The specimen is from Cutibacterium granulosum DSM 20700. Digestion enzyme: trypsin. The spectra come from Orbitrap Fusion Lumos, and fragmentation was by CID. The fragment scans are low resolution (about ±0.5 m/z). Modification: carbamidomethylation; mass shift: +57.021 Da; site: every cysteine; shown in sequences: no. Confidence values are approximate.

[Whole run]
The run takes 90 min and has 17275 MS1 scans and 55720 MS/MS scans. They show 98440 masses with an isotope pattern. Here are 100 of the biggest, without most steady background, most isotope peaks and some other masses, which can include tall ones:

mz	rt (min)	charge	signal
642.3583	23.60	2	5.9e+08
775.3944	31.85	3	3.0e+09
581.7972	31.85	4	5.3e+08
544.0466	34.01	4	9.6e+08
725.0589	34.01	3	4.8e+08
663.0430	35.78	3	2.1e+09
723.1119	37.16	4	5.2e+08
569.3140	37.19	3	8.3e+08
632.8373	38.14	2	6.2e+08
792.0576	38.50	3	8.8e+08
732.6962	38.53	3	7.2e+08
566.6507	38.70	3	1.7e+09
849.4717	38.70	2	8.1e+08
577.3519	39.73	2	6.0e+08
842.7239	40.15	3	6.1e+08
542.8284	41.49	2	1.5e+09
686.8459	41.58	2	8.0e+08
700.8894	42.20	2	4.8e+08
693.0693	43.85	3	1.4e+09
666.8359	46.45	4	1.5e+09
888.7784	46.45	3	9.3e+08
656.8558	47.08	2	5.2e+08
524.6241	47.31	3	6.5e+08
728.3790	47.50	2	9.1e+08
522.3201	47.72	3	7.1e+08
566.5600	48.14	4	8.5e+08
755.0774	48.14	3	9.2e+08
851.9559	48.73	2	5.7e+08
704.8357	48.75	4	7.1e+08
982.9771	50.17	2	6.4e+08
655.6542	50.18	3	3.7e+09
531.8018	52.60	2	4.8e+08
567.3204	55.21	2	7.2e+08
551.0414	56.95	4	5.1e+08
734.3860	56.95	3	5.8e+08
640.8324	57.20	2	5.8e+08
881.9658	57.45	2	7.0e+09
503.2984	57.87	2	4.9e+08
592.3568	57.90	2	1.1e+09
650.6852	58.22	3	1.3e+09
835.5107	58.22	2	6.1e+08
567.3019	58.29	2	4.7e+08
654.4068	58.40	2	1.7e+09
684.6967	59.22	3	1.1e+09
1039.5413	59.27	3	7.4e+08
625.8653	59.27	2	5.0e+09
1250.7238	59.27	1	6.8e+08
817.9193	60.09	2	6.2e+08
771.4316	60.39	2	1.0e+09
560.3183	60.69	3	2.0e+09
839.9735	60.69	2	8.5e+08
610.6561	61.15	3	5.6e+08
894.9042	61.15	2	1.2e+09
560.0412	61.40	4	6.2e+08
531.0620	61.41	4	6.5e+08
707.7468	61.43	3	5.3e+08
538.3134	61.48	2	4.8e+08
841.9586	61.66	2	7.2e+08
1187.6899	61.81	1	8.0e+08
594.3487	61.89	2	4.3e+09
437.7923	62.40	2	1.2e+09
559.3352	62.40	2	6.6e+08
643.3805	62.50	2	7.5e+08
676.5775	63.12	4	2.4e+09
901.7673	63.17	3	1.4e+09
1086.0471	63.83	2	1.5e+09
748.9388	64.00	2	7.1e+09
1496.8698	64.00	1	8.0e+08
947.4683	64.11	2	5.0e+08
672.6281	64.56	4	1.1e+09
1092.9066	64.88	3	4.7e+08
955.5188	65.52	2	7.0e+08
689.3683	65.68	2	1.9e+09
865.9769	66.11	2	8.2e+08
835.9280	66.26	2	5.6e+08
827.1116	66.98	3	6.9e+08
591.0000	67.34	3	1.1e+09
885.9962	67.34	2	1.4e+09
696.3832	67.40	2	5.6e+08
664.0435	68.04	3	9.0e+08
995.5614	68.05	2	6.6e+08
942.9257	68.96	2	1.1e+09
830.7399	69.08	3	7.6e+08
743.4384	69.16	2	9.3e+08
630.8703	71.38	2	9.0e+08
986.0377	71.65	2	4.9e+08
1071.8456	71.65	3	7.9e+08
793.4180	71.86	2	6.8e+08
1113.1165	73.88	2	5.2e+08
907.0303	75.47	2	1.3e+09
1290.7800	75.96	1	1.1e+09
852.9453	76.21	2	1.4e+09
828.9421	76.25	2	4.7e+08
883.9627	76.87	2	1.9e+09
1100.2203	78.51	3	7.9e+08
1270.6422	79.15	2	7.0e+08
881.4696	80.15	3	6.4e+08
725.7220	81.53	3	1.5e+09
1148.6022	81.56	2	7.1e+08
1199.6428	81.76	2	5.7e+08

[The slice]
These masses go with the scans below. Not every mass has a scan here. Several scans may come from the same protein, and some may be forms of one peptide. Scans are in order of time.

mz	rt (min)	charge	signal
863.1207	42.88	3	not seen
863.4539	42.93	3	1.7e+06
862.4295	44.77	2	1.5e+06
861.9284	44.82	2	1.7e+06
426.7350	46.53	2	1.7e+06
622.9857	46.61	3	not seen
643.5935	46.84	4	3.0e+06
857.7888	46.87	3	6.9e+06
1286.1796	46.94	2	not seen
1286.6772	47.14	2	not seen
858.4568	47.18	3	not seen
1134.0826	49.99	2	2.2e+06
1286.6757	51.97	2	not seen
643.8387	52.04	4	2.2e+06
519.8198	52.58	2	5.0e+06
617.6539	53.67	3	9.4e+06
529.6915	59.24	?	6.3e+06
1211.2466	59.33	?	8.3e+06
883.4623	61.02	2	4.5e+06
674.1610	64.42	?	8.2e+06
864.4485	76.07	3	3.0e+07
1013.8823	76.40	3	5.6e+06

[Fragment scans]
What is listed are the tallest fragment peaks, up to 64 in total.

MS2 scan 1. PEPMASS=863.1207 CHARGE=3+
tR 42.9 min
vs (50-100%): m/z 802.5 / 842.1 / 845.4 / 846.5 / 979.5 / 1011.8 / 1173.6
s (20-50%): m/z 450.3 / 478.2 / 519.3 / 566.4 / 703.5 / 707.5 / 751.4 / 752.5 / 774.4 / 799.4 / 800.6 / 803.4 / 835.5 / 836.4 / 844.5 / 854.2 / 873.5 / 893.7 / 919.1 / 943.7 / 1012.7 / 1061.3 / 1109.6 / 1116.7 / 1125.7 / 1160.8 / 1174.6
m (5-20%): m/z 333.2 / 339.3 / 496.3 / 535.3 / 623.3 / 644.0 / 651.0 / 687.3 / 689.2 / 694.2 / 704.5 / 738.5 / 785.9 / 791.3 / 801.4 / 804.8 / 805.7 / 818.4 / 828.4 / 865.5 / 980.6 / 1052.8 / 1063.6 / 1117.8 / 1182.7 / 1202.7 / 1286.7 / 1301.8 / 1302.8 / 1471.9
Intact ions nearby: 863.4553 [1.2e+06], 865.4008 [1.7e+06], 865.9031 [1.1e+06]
Sequences that fit:
1. GPIAQVHVANSGAVLGHDLGATTM(+15.99)VR, 99%
Marked peaks:
ion	m/z
y20²⁺	1011.8
y9	979.5
y11	1173.6
b8	802.5
y7	751.4
y18²⁺	893.7
y10	1116.7
b8 iso1	803.4
b7	703.5
b6	566.4
b5-NH3	450.3
b19²⁺	919.1
y23²⁺	1160.8
y11 iso1	1174.6
y21²⁺	1061.3
b9	873.5
y12²⁺	644.0
b14	1301.8
b16	1471.9
b13	1202.7
y9 iso1	980.6
b4	339.3
y12	1286.7
b7 iso1	704.5
b14 iso1	1302.8
y5	623.3
y10 iso1	1117.8

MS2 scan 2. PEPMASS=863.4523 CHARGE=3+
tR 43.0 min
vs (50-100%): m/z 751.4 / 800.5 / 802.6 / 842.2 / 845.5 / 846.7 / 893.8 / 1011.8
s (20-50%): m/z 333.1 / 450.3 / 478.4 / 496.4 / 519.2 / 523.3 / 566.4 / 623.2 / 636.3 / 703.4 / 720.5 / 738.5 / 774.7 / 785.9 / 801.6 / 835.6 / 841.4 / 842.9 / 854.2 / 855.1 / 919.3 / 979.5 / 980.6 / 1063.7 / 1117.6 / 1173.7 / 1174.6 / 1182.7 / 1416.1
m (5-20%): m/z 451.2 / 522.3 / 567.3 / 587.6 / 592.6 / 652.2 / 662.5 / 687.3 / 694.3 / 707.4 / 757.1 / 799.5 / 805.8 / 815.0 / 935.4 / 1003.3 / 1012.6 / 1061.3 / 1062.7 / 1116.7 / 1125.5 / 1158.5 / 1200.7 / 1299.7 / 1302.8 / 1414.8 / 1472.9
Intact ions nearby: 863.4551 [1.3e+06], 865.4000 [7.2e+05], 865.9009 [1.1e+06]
Against scan 1, this peptide measures about 0.99 Da heavier. The peaks in common include that scan's b8, y5, y7, y9, y10, y11, y18²⁺ and y20²⁺.
Sequences that fit:
1. GPIAQVHVAN(+0.98)SGAVLGHDLGATTM(+15.99)VR, 85%
Marked peaks:
ion	m/z
y20²⁺	1011.8
b8	802.6
y7	751.4
y18²⁺	893.8
y11	1173.7
y9	979.5
y11 iso1	1174.6
b5-NH3	450.3
b7	703.4
y23³⁺	774.7
b6	566.4
y5	623.2
y9 iso1	980.6
y22²⁺	1125.5
b16	1472.9
y4	522.3
y11²⁺	587.6
b24²⁺	1158.5
b14²⁺	652.2
b17²⁺ or b25³⁺	805.8
y6	694.3
b14	1302.8
y10	1116.7

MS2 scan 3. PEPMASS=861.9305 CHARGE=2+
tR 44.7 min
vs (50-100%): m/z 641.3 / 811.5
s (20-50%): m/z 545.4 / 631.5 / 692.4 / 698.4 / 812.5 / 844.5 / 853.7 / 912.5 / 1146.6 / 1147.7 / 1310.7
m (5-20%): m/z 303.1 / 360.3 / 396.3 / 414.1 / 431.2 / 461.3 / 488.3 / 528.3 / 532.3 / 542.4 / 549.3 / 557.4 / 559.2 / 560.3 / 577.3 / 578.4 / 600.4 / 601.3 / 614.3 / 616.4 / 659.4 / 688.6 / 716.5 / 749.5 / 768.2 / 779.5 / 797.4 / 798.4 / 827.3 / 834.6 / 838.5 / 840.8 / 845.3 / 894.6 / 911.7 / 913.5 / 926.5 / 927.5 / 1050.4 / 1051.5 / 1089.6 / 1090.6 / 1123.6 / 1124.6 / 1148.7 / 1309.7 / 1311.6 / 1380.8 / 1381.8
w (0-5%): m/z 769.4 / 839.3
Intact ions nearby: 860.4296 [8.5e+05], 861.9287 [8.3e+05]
Sequences that fit:
1. TGIAAYGYDPNPSLQR, 99%
Marked peaks:
ion	m/z
y7	811.5
y10	1146.6
y9²⁺	545.4
b9	912.5
y7 iso1	812.5
b9 iso1	913.5
y11	1309.7
b6	577.3
y8	926.5
y9	1089.6
y5	600.4
b8-H2O	779.5
b8	797.4
y2	303.1
b11	1123.6
b7-H2O	616.4
b5-H2O	396.3
b6 iso1	578.4
a6	549.3
b9-H2O	894.6
y12	1380.8

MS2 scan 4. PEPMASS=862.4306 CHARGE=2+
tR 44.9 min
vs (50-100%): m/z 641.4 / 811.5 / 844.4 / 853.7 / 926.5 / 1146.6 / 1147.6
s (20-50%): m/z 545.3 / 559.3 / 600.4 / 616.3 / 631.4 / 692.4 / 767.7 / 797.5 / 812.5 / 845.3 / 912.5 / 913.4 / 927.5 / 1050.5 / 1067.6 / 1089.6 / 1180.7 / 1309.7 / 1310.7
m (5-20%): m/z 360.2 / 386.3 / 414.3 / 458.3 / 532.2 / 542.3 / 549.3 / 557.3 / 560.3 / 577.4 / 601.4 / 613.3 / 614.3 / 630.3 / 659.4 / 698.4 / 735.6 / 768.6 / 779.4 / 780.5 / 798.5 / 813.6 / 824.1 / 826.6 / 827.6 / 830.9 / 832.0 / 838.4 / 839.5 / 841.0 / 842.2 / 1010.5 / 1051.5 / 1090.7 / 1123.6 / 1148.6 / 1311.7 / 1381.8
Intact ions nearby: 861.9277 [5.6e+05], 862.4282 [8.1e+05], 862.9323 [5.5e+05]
Sequences that fit:
1. TGIAAYGYDPNPSLQR with an M+1 precursor, 90%
Marked peaks:
ion	m/z
y7	811.5
y10	1146.6
y10 iso1	1147.6
y8	926.5
b9	912.5
y7 iso1	812.5
y5	600.4
y8 iso1	927.5
y9²⁺	545.3
b9 iso1	913.4
y11	1309.7
y9	1089.6
b6-H2O	559.3
b8	797.5
b7-H2O	616.3
b6	577.4
y9 iso1	1090.7
b8-H2O	779.4
b11	1123.6
b5	414.3
y5 iso1	601.4
a5	386.3

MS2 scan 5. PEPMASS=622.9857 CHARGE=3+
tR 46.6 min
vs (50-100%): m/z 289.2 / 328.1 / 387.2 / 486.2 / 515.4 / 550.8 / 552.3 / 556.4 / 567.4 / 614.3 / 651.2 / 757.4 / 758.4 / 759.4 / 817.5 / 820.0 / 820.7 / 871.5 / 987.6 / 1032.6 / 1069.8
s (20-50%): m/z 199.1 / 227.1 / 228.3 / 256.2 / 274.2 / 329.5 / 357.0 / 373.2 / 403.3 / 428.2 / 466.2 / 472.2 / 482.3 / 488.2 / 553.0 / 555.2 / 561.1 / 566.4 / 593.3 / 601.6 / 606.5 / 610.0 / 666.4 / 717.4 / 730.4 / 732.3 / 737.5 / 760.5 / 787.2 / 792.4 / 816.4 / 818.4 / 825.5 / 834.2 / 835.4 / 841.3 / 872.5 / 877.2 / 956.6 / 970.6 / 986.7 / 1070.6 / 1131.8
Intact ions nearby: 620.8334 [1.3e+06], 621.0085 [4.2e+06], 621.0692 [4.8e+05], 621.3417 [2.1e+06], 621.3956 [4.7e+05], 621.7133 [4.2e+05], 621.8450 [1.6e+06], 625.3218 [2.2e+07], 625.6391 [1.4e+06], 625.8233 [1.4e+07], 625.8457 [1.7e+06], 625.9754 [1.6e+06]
Sequences that fit:
1. LSPALPHDLDAAVTSGM(+15.99)R, 90%
Marked peaks:
ion	m/z
y5	567.4
b13²⁺	651.2
y4	466.2
y16²⁺	834.2
y6	666.4
y7	737.5
b12²⁺	601.6
b5	482.3

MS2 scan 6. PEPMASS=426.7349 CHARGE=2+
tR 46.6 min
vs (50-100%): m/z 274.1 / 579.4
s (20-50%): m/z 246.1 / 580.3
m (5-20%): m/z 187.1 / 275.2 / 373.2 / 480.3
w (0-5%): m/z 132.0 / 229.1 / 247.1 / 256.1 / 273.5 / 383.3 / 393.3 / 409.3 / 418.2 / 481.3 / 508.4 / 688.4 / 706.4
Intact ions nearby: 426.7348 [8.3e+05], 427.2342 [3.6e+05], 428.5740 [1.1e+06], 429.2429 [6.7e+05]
Sequences that fit:
1. SWVSFVK, 99%
Marked peaks:
ion	m/z
y5	579.4
b2	274.1
y2 or a2	246.1
y5 iso1	580.3
y4	480.3
b3	373.2
y4 iso1	481.3
b2-H2O	256.1
y3	393.3
b6	706.4

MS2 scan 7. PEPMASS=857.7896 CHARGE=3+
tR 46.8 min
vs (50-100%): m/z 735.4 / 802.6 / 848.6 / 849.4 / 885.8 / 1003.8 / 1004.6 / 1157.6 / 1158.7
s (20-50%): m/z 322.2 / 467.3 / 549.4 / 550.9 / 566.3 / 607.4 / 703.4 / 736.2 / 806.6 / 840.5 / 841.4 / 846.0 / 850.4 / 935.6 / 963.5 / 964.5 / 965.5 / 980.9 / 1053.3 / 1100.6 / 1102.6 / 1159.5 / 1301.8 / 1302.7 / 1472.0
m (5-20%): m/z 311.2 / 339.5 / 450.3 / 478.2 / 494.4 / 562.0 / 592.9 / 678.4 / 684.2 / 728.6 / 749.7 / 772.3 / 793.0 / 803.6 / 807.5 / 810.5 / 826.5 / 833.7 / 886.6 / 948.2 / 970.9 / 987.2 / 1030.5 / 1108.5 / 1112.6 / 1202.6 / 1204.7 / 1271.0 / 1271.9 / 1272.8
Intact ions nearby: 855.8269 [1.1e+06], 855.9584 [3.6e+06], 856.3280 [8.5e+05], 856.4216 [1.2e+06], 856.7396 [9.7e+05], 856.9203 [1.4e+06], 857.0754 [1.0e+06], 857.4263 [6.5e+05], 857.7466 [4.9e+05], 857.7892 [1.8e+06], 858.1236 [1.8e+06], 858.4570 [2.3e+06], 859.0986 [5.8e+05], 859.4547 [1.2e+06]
Relative to scan 1, this peptide measures about 15.99 Da lighter. Shared peaks include that scan's b7, b8, b13, b14 and b16. Moved by the same mass: scan 1's y5 to 607.4, y7 to 735.4, y9 to 963.5, y10 to 1100.6, y11 to 1157.6.
Sequences that fit:
1. GPIAQVHVANSGAVLGHDLGATTMVR, 99%
Marked peaks:
ion	m/z
y11	1157.6
y8	848.6
y20²⁺	1003.8
y7	735.4
b8	802.6
y11 iso1	1158.7
y8 iso1	849.4
y18²⁺	885.8
b6 or b12²⁺	566.3
y9	963.5
y7 iso1	736.2
y9 iso1	964.5
y10	1100.6
b7	703.4
b14	1301.8
y21²⁺	1053.3
b5	467.3
y5	607.4
b14 iso1	1302.7
b16	1472.0
b6-NH3	549.4
y10²⁺	550.9
y24³⁺	806.6
y15²⁺	749.7
y6	678.4
b5-NH3	450.3
y16²⁺	793.0
b13-H2O²⁺	592.9
b13	1202.6
b8 iso1	803.6

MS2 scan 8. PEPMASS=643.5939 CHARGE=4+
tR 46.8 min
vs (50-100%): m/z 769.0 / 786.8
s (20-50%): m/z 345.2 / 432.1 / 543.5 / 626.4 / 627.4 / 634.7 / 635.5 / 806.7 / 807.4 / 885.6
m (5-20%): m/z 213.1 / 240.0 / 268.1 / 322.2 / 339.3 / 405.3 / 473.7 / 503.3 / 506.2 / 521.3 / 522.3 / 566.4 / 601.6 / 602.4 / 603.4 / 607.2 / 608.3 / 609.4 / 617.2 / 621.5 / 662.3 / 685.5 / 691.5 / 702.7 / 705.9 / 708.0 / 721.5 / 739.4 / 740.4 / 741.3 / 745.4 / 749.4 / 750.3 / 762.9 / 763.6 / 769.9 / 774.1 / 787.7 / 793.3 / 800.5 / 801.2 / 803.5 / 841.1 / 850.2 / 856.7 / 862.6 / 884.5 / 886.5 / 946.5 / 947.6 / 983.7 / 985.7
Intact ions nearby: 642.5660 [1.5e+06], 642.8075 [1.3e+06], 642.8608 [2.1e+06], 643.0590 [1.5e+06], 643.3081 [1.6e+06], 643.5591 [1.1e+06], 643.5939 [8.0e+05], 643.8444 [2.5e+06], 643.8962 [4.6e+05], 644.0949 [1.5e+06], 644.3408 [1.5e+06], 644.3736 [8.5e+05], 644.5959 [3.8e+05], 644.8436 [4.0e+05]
The same neutral mass as scan 7, in a different charge state and at about the same time. Recurring here: scan 7's y5, y15²⁺, y18²⁺ and y24³⁺.
Sequences that fit:
1. GPIAQVHVANSGAVLGHDLGATTMVR, 99%
Marked peaks:
ion	m/z
y23³⁺	769.0
y24³⁺	806.7
y18²⁺	885.6
y13²⁺ or b7-H2O	685.5
y17²⁺	850.2
y5	607.2
b6 or b12²⁺	566.4
b15²⁺	708.0
y4	506.2
b4	339.3
b20²⁺	947.6
b3	268.1
y3	405.3
b18²⁺	862.6
y15²⁺	749.4
y9-NH3	946.5
y5 iso1	608.3

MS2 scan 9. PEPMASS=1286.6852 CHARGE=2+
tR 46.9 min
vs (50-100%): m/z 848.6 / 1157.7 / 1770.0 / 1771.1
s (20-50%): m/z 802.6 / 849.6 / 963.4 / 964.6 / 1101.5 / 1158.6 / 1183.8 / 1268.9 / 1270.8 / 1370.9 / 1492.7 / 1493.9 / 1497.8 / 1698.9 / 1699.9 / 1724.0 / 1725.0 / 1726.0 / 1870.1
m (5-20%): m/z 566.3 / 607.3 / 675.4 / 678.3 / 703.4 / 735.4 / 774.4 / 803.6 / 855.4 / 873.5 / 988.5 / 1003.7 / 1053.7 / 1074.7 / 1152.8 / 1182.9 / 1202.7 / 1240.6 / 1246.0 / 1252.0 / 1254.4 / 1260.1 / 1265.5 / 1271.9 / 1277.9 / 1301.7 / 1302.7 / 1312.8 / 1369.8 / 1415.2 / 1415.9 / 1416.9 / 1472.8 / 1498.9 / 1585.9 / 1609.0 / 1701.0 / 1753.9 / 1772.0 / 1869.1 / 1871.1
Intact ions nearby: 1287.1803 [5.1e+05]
Sequences that fit:
1. GPIAQVHVANSGAVLGHDLGATTMVR with an M+1 precursor, 98%
Marked peaks:
ion	m/z
y8	848.6
y11	1157.7
y18	1770.0
y8 iso1	849.6
b8	802.6
y17	1698.9
y11 iso1	1158.6
y12	1270.8
y15	1497.8
b18 iso1	1725.0
b18	1724.0
y17 iso1	1699.9
y15 iso1	1498.9
y20²⁺	1003.7
y12 iso1	1271.9
b7	703.4
a7	675.4
y19	1869.1
b8 iso1	803.6
b13	1202.7
y5	607.3
y7	735.4
y13	1369.8
b9	873.5
b17	1609.0
b11	1074.7
b14	1301.7
b14 iso1	1302.7
y23²⁺	1152.8
y6	678.3

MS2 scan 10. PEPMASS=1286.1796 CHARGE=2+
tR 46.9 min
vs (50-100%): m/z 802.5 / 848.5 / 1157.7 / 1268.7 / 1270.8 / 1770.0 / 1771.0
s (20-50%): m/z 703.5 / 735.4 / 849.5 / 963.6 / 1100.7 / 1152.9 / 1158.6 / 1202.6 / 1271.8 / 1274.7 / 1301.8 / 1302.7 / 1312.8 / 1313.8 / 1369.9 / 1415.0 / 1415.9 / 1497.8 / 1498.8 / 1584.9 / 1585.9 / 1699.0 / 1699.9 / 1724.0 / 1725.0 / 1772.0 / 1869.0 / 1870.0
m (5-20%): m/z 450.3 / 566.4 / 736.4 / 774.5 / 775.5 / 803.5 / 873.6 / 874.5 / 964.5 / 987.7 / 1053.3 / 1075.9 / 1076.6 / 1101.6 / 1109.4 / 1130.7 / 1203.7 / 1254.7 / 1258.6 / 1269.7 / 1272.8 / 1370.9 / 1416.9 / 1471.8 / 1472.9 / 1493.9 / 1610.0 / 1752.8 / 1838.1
Same neutral mass as scan 7, in a different charge state and at about the same time. Shared peaks include scan 7's b14, b16, y7, y8, y9, y10, y11 and y21²⁺.
Sequences that fit:
1. GPIAQVHVANSGAVLGHDLGATTMVR, 99%
Marked peaks:
ion	m/z
y18 iso1	1771.0
y18	1770.0
y8	848.5
y11	1157.7
b8	802.5
y12	1270.8
y11 iso1	1158.6
y8 iso1	849.5
y17	1699.0
b18 iso1	1725.0
y12 iso1	1271.8
y9	963.6
b7	703.5
y17 iso1	1699.9
b18	1724.0
y16 iso1	1585.9
y16	1584.9
y10	1100.7
b13	1202.6
y13	1369.9
y7	735.4
b15	1415.0
y19	1869.0
b14	1301.8
y23²⁺	1152.9
y15	1497.8
b8 iso1	803.5
y21²⁺	1053.3
y10 iso1	1101.6
b9	873.6
y13 iso1	1370.9
b5-NH3	450.3
b10	987.7
b13 iso1	1203.7
b6	566.4
b16	1471.8
b9 iso1	874.5
a8	774.5
y9 iso1	964.5

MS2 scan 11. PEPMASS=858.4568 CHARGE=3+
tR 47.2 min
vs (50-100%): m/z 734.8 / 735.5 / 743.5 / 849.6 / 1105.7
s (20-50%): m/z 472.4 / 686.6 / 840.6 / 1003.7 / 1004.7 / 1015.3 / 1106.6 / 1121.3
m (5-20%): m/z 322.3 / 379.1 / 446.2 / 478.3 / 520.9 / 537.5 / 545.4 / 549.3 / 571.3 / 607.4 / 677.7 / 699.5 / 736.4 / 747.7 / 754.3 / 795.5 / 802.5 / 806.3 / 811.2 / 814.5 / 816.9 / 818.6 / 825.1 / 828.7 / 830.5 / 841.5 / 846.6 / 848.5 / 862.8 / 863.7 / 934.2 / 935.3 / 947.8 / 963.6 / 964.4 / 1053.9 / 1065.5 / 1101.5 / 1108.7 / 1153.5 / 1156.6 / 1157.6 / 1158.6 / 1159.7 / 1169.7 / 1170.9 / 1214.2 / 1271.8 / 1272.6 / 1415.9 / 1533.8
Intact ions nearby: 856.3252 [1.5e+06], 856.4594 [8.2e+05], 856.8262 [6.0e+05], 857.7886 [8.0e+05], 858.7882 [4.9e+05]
Sequences that fit:
1. GPIAQVHVANSGAVLGHDLGATTMVR with an M+2 precursor, 80%
2. GPIAQVHVAN(+0.98)SGAVLGHDLGATTMVR with an M+1 precursor, 10%
Marked peaks (first sequence):
ion	m/z
y7	735.5
y17²⁺	849.6
y20²⁺	1003.7
y8	848.5
y9	963.6
y19²⁺	935.3
y11	1157.6
y8-H2O	830.5
b8	802.5
b20²⁺	947.8
b18²⁺	862.8
y5	607.4
y11 iso1	1158.6

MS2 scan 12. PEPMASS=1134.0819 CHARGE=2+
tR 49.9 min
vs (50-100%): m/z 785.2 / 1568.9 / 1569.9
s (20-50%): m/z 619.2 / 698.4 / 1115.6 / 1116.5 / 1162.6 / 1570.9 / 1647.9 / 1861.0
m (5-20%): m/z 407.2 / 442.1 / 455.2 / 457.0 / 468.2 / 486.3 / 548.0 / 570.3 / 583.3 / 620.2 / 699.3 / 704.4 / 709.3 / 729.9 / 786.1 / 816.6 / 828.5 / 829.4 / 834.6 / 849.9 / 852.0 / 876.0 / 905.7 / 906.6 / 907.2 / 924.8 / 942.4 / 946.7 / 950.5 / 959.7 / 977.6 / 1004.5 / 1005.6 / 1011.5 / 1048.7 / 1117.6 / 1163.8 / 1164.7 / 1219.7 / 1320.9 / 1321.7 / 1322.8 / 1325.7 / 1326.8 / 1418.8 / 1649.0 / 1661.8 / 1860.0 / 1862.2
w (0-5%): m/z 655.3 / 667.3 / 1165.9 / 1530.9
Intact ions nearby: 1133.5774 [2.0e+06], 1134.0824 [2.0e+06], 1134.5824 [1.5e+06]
Sequences that fit: none found

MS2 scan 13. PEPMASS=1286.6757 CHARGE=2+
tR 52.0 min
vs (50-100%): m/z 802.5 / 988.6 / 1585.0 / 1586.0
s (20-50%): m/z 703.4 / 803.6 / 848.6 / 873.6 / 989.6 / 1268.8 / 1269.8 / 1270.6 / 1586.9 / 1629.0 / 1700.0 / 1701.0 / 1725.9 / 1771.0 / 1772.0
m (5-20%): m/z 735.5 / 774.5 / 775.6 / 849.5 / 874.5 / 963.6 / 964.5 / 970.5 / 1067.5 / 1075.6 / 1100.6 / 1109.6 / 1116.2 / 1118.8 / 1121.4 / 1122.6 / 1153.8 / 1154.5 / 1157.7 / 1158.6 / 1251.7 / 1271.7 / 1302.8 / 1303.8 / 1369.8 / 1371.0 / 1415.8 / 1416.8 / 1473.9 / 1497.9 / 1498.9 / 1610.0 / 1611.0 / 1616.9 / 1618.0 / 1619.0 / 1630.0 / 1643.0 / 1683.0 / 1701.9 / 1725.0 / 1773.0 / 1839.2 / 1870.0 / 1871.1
Against scan 7, this peptide measures about 0.99 Da heavier. Recurring here: that scan's b7, b8, y7, y8, y9, y10 and y11.
Sequences that fit:
1. GPIAQVHVAN(+0.98)SGAVLGHDLGATTMVR, 90%
Marked peaks:
ion	m/z
y16 iso1	1586.0
y16	1585.0
b10	988.6
b8	802.5
y18 iso1	1772.0
y8	848.6
y18	1771.0
b9	873.6
b10 iso1	989.6
b7	703.4
y17	1700.0
b8 iso1	803.6
y11	1157.7
y19	1870.0
y9	963.6
b18	1725.0
y19 iso1	1871.1
y8 iso1	849.5
y11 iso1	1158.6
y15 iso1	1498.9
y10	1100.6
b17	1610.0
b10-H2O	970.5
y15	1497.9
y9 iso1	964.5
y7	735.5
b17 iso1	1611.0
a8	774.5
b9 iso1	874.5
b15	1415.8
b14	1302.8
b11	1075.6
y17-NH3	1683.0
y13	1369.8
b14 iso1	1303.8

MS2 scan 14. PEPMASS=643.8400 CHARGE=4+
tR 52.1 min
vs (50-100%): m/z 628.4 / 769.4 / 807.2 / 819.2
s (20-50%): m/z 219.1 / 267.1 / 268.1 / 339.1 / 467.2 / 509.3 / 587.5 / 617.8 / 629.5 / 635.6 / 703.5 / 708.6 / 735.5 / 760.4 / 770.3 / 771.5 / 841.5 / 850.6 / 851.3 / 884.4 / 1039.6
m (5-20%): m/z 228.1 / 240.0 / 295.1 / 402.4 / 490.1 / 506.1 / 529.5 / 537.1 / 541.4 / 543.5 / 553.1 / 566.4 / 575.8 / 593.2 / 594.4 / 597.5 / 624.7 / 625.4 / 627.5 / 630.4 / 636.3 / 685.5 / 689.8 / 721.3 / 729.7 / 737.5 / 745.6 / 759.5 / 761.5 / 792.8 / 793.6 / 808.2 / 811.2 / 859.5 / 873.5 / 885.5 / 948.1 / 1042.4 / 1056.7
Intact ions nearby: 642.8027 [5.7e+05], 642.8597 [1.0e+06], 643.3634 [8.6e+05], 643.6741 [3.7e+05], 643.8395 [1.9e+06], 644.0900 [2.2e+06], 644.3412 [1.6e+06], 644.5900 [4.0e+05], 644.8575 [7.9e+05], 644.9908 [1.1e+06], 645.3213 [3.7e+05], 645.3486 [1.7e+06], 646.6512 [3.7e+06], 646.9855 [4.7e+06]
The same neutral mass as scan 13, in a different charge state and at about the same time. Recurring here: scan 13's b7, b9 and y7.
Sequences that fit:
1. GPIAQVHVAN(+0.98)SGAVLGHDLGATTMVR, 70%
Marked peaks:
ion	m/z
y23³⁺	769.4
b7	703.5
b3	268.1
y17²⁺	850.6
b15²⁺	708.6
b4	339.1
y7	735.5
b5	467.2
b20²⁺	948.1
y4	506.1
y16²⁺	792.8
b9	873.5
y14²⁺	721.3
y13²⁺	685.5

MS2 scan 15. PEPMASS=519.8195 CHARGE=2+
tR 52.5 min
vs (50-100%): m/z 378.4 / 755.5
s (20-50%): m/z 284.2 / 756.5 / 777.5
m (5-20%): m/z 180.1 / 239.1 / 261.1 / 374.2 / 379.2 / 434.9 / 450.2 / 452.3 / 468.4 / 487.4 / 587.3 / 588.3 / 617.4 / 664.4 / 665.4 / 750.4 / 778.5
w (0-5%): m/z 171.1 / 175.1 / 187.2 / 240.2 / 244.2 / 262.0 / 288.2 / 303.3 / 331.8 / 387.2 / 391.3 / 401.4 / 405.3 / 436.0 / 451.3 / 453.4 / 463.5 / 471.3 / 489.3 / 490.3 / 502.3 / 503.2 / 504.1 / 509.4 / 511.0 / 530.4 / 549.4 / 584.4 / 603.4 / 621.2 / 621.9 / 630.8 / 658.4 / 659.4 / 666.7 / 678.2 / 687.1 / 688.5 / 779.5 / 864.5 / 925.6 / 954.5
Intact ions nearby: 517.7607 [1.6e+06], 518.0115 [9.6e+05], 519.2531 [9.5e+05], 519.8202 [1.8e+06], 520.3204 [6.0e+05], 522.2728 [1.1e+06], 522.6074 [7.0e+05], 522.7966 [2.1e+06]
Sequences that fit:
1. IGLPAGELLR, 99%
Marked peaks:
ion	m/z
y7	755.5
y7²⁺	378.4
y7 iso1	756.5
b3	284.2
y8²⁺	434.9
y5	587.3
b5	452.3
y6	658.4
y9	925.6
b2	171.1
y3	401.4
y4	530.4
y1	175.1
b6	509.4
y2	288.2
b9	864.5
b5 iso1	453.4

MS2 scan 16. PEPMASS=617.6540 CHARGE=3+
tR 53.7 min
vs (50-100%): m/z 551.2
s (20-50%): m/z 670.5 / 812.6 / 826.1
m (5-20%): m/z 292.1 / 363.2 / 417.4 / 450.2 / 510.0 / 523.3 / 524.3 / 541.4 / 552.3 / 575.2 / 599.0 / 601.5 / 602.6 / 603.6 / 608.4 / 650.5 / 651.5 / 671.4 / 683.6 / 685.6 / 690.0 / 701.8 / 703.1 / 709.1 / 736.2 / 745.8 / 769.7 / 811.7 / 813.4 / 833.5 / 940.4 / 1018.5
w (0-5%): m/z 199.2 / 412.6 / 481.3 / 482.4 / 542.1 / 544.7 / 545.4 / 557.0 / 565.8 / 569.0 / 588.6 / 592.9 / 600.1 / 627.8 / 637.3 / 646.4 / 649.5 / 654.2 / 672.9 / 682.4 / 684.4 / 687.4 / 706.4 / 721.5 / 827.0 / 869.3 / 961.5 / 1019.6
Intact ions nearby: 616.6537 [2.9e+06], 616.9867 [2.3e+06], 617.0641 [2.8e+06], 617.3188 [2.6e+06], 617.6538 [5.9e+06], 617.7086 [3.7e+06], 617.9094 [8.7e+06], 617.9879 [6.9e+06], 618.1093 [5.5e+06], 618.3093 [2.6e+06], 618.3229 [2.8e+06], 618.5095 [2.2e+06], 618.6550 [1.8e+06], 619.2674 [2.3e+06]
Relative to scan 5, this peptide measures about 16.00 Da lighter. Shared peaks include scan 5's b5 and b12²⁺. Shifted by that mass, divided by the ion's charge: that scan's y4 to 450.2, y5 to 551.2, y7 to 721.5, y16²⁺ to 826.1.
Sequences that fit:
1. LSPALPHDLDAAVTSGMR, 90%
Marked peaks:
ion	m/z
y5	551.2
y16²⁺	826.1
y6 or b13²⁺	650.5
b12²⁺	601.5
y4	450.2
y3	363.2
y5 iso1	552.3
b5	482.4
y7	721.5
b11²⁺	565.8

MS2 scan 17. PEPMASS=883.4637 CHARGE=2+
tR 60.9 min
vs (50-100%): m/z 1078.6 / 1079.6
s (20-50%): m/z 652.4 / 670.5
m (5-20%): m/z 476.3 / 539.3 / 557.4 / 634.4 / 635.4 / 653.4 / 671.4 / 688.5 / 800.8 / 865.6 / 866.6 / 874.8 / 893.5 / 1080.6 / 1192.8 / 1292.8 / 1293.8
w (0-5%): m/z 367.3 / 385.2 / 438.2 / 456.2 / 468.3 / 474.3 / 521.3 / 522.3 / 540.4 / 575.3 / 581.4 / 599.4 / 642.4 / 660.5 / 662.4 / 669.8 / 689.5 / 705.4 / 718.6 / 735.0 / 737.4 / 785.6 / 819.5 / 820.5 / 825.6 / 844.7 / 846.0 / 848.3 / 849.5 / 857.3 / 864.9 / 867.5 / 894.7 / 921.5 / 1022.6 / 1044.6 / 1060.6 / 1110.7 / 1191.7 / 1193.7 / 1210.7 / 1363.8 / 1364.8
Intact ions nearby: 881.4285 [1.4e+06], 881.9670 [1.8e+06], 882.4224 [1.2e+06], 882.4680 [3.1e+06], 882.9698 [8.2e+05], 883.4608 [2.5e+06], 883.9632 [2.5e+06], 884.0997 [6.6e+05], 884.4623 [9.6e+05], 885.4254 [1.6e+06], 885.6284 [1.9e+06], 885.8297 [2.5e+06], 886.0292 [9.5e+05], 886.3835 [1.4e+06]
Sequences that fit:
1. STTIATIPVGYADGFPR, 99%
Marked peaks:
ion	m/z
y10	1078.6
y10 iso1	1079.6
b7-H2O	670.5
b7-H2O iso1	671.4
b7	688.5
prec-H2O²⁺	874.8
y8-NH3	865.6
b6-H2O	557.4
y4	476.3
y12	1292.8
y12 iso1	1293.8
y11	1191.7
b7 iso1	689.5
y6	662.4
b6	575.3
y13	1363.8
y10-H2O	1060.6
a7	660.5
b8	785.6
b4-H2O	385.2
b5	474.3
b5-H2O	456.2
y7	825.6

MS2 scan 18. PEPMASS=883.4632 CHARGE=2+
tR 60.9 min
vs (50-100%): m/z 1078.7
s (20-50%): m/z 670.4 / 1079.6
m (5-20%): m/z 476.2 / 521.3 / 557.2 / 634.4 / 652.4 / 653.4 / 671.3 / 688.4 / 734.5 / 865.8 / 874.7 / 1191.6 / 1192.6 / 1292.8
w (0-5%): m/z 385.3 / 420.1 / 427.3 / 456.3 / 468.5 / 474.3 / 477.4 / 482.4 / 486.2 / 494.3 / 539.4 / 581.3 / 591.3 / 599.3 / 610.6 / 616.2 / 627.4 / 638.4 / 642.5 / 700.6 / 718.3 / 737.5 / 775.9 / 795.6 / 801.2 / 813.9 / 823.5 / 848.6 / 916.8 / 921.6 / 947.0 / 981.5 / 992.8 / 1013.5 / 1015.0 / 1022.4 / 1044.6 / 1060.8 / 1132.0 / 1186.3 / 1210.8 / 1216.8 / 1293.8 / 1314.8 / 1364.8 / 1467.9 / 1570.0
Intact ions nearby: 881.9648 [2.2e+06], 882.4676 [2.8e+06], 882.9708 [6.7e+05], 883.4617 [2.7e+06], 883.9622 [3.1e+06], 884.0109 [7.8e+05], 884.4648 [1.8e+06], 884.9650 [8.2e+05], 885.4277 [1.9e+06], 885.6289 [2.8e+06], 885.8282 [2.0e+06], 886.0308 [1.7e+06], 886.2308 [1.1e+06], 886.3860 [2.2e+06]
The same precursor as scan 17 and at about the same time. The peaks in common include that scan's b5, b7, y4, y10, y11 and y12.
Sequences that fit:
1. STTIATIPVGYADGFPR, 90%
Marked peaks:
ion	m/z
y10	1078.7
b7-H2O	670.4
y10 iso1	1079.6
b7	688.4
prec-H2O²⁺	874.7
y11	1191.6
b7-H2O iso1	671.3
y4	476.2
b6-H2O	557.2
y11 iso1	1192.6
y12	1292.8
y9	981.5
b5	474.3
y12 iso1	1293.8
b5-H2O	456.3
b4-H2O	385.3
y5	591.3

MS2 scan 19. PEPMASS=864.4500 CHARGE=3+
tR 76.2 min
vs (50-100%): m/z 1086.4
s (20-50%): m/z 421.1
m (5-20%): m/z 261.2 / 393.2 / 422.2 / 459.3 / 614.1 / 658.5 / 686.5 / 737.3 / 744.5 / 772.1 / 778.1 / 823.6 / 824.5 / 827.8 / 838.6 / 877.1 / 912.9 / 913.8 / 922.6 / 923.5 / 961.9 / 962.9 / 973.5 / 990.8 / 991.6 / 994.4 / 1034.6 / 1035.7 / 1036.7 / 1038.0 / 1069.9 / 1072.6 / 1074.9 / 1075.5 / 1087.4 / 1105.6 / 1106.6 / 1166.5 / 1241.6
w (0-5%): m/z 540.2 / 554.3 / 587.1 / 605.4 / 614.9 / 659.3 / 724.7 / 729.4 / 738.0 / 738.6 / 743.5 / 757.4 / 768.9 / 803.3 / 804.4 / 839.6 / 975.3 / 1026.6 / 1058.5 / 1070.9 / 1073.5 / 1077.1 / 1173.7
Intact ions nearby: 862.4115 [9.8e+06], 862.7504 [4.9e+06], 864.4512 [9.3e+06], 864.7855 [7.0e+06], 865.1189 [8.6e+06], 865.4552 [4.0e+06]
Sequences that fit:
1. PYCPSPSQAVVDLAAIVHNLGQVR, 90%
Marked peaks:
ion	m/z
y21²⁺	1086.4
b3	421.1
y22²⁺	1166.5
y7	823.6
y22³⁺	778.1
y19²⁺	994.4
y20²⁺	1038.0
y7 iso1	824.5
y9	1035.7
y8	922.6
b2	261.2
y4	459.3
a3	393.2
b3 iso1	422.2
y9 iso1	1036.7
b5	605.4
b14²⁺	743.5

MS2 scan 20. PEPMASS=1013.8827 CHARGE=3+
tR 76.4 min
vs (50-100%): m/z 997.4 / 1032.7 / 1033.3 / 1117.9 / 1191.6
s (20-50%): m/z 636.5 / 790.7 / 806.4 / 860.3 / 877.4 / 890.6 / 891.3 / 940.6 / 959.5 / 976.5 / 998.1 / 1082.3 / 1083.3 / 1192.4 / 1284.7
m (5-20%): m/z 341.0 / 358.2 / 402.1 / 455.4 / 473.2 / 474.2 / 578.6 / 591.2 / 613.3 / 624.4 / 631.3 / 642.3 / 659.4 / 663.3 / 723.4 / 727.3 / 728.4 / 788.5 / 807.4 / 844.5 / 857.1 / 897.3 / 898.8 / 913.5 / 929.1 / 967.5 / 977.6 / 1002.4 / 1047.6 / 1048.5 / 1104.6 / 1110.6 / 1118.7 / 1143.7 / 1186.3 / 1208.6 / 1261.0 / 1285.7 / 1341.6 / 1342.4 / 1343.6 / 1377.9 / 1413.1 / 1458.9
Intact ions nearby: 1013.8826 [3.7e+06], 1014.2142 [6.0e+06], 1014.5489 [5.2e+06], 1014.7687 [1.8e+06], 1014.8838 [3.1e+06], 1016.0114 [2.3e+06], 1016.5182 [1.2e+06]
Sequences that fit:
1. TNAADWFAVANVAEGQELIAAGITRPILK, 90%
Marked peaks:
ion	m/z
y19²⁺	997.4
y22²⁺	1117.9
y23²⁺	1191.6
y20²⁺	1032.7
b9	976.5
y21²⁺	1082.3
b7	806.4
b8	877.4
y24²⁺	1284.7
y17²⁺	890.6
b9-NH3	959.5
y15²⁺	790.7
b9 iso1	977.6
b10	1047.6
b6	659.4
b11-H2O	1143.7
b10 iso1	1048.5
b7 iso1	807.4
y6	727.3
b5-H2O	455.4
b6-NH3	642.3
b5	473.2
y27²⁺	1413.1
y25²⁺	1341.6
b4	358.2

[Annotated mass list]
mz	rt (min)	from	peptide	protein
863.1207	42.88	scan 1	GPIAQVHVANSGAVLGHDLGATTM(+15.99)VR	Alanine racemase (A0A9X5LRT5)
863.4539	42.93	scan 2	GPIAQVHVAN(+0.98)SGAVLGHDLGATTM(+15.99)VR	Alanine racemase (A0A9X5LRT5)
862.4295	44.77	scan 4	TGIAAYGYDPNPSLQR with an M+1 precursor	Alanine racemase (A0A9X5LRT5)
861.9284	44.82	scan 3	TGIAAYGYDPNPSLQR	Alanine racemase (A0A9X5LRT5)
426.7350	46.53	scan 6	SWVSFVK	Alanine racemase (A0A9X5LRT5)
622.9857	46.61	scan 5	LSPALPHDLDAAVTSGM(+15.99)R	Alanine racemase (A0A9X5LRT5)
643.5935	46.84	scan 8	GPIAQVHVANSGAVLGHDLGATTMVR	Alanine racemase (A0A9X5LRT5)
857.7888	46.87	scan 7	GPIAQVHVANSGAVLGHDLGATTMVR	Alanine racemase (A0A9X5LRT5)
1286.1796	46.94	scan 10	GPIAQVHVANSGAVLGHDLGATTMVR	Alanine racemase (A0A9X5LRT5)
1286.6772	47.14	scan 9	GPIAQVHVANSGAVLGHDLGATTMVR with an M+1 precursor	Alanine racemase (A0A9X5LRT5)
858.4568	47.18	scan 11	GPIAQVHVANSGAVLGHDLGATTMVR with an M+2 precursor (uncertain)	Alanine racemase (A0A9X5LRT5)
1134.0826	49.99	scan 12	unassigned	-
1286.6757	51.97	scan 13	GPIAQVHVAN(+0.98)SGAVLGHDLGATTMVR	Alanine racemase (A0A9X5LRT5)
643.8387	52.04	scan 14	GPIAQVHVAN(+0.98)SGAVLGHDLGATTMVR (uncertain)	Alanine racemase (A0A9X5LRT5), if the peptide is right
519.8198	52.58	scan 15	IGLPAGELLR	Alanine racemase (A0A9X5LRT5)
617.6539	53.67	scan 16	LSPALPHDLDAAVTSGMR	Alanine racemase (A0A9X5LRT5)
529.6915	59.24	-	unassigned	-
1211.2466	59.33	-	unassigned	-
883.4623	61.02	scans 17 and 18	STTIATIPVGYADGFPR	Alanine racemase (A0A9X5LRT5)
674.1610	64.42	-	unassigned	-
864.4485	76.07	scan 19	PYCPSPSQAVVDLAAIVHNLGQVR	Alanine racemase (A0A9X5LRT5)
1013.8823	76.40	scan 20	TNAADWFAVANVAEGQELIAAGITRPILK	Alanine racemase (A0A9X5LRT5)

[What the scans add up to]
- Scans 1, 2, 3, 4, 5, 6, 7, 8, 9, 10, 11, 13, 15, 16, 17, 18, 19 and 20: 8 peptides of Alanine racemase (L860_12780, A0A9X5LRT5). These scans cover residues 2-25, 56-102, 138-147, 198-239, 250-256 and 275-291 of its 377 residues. Scan 14 may belong here too.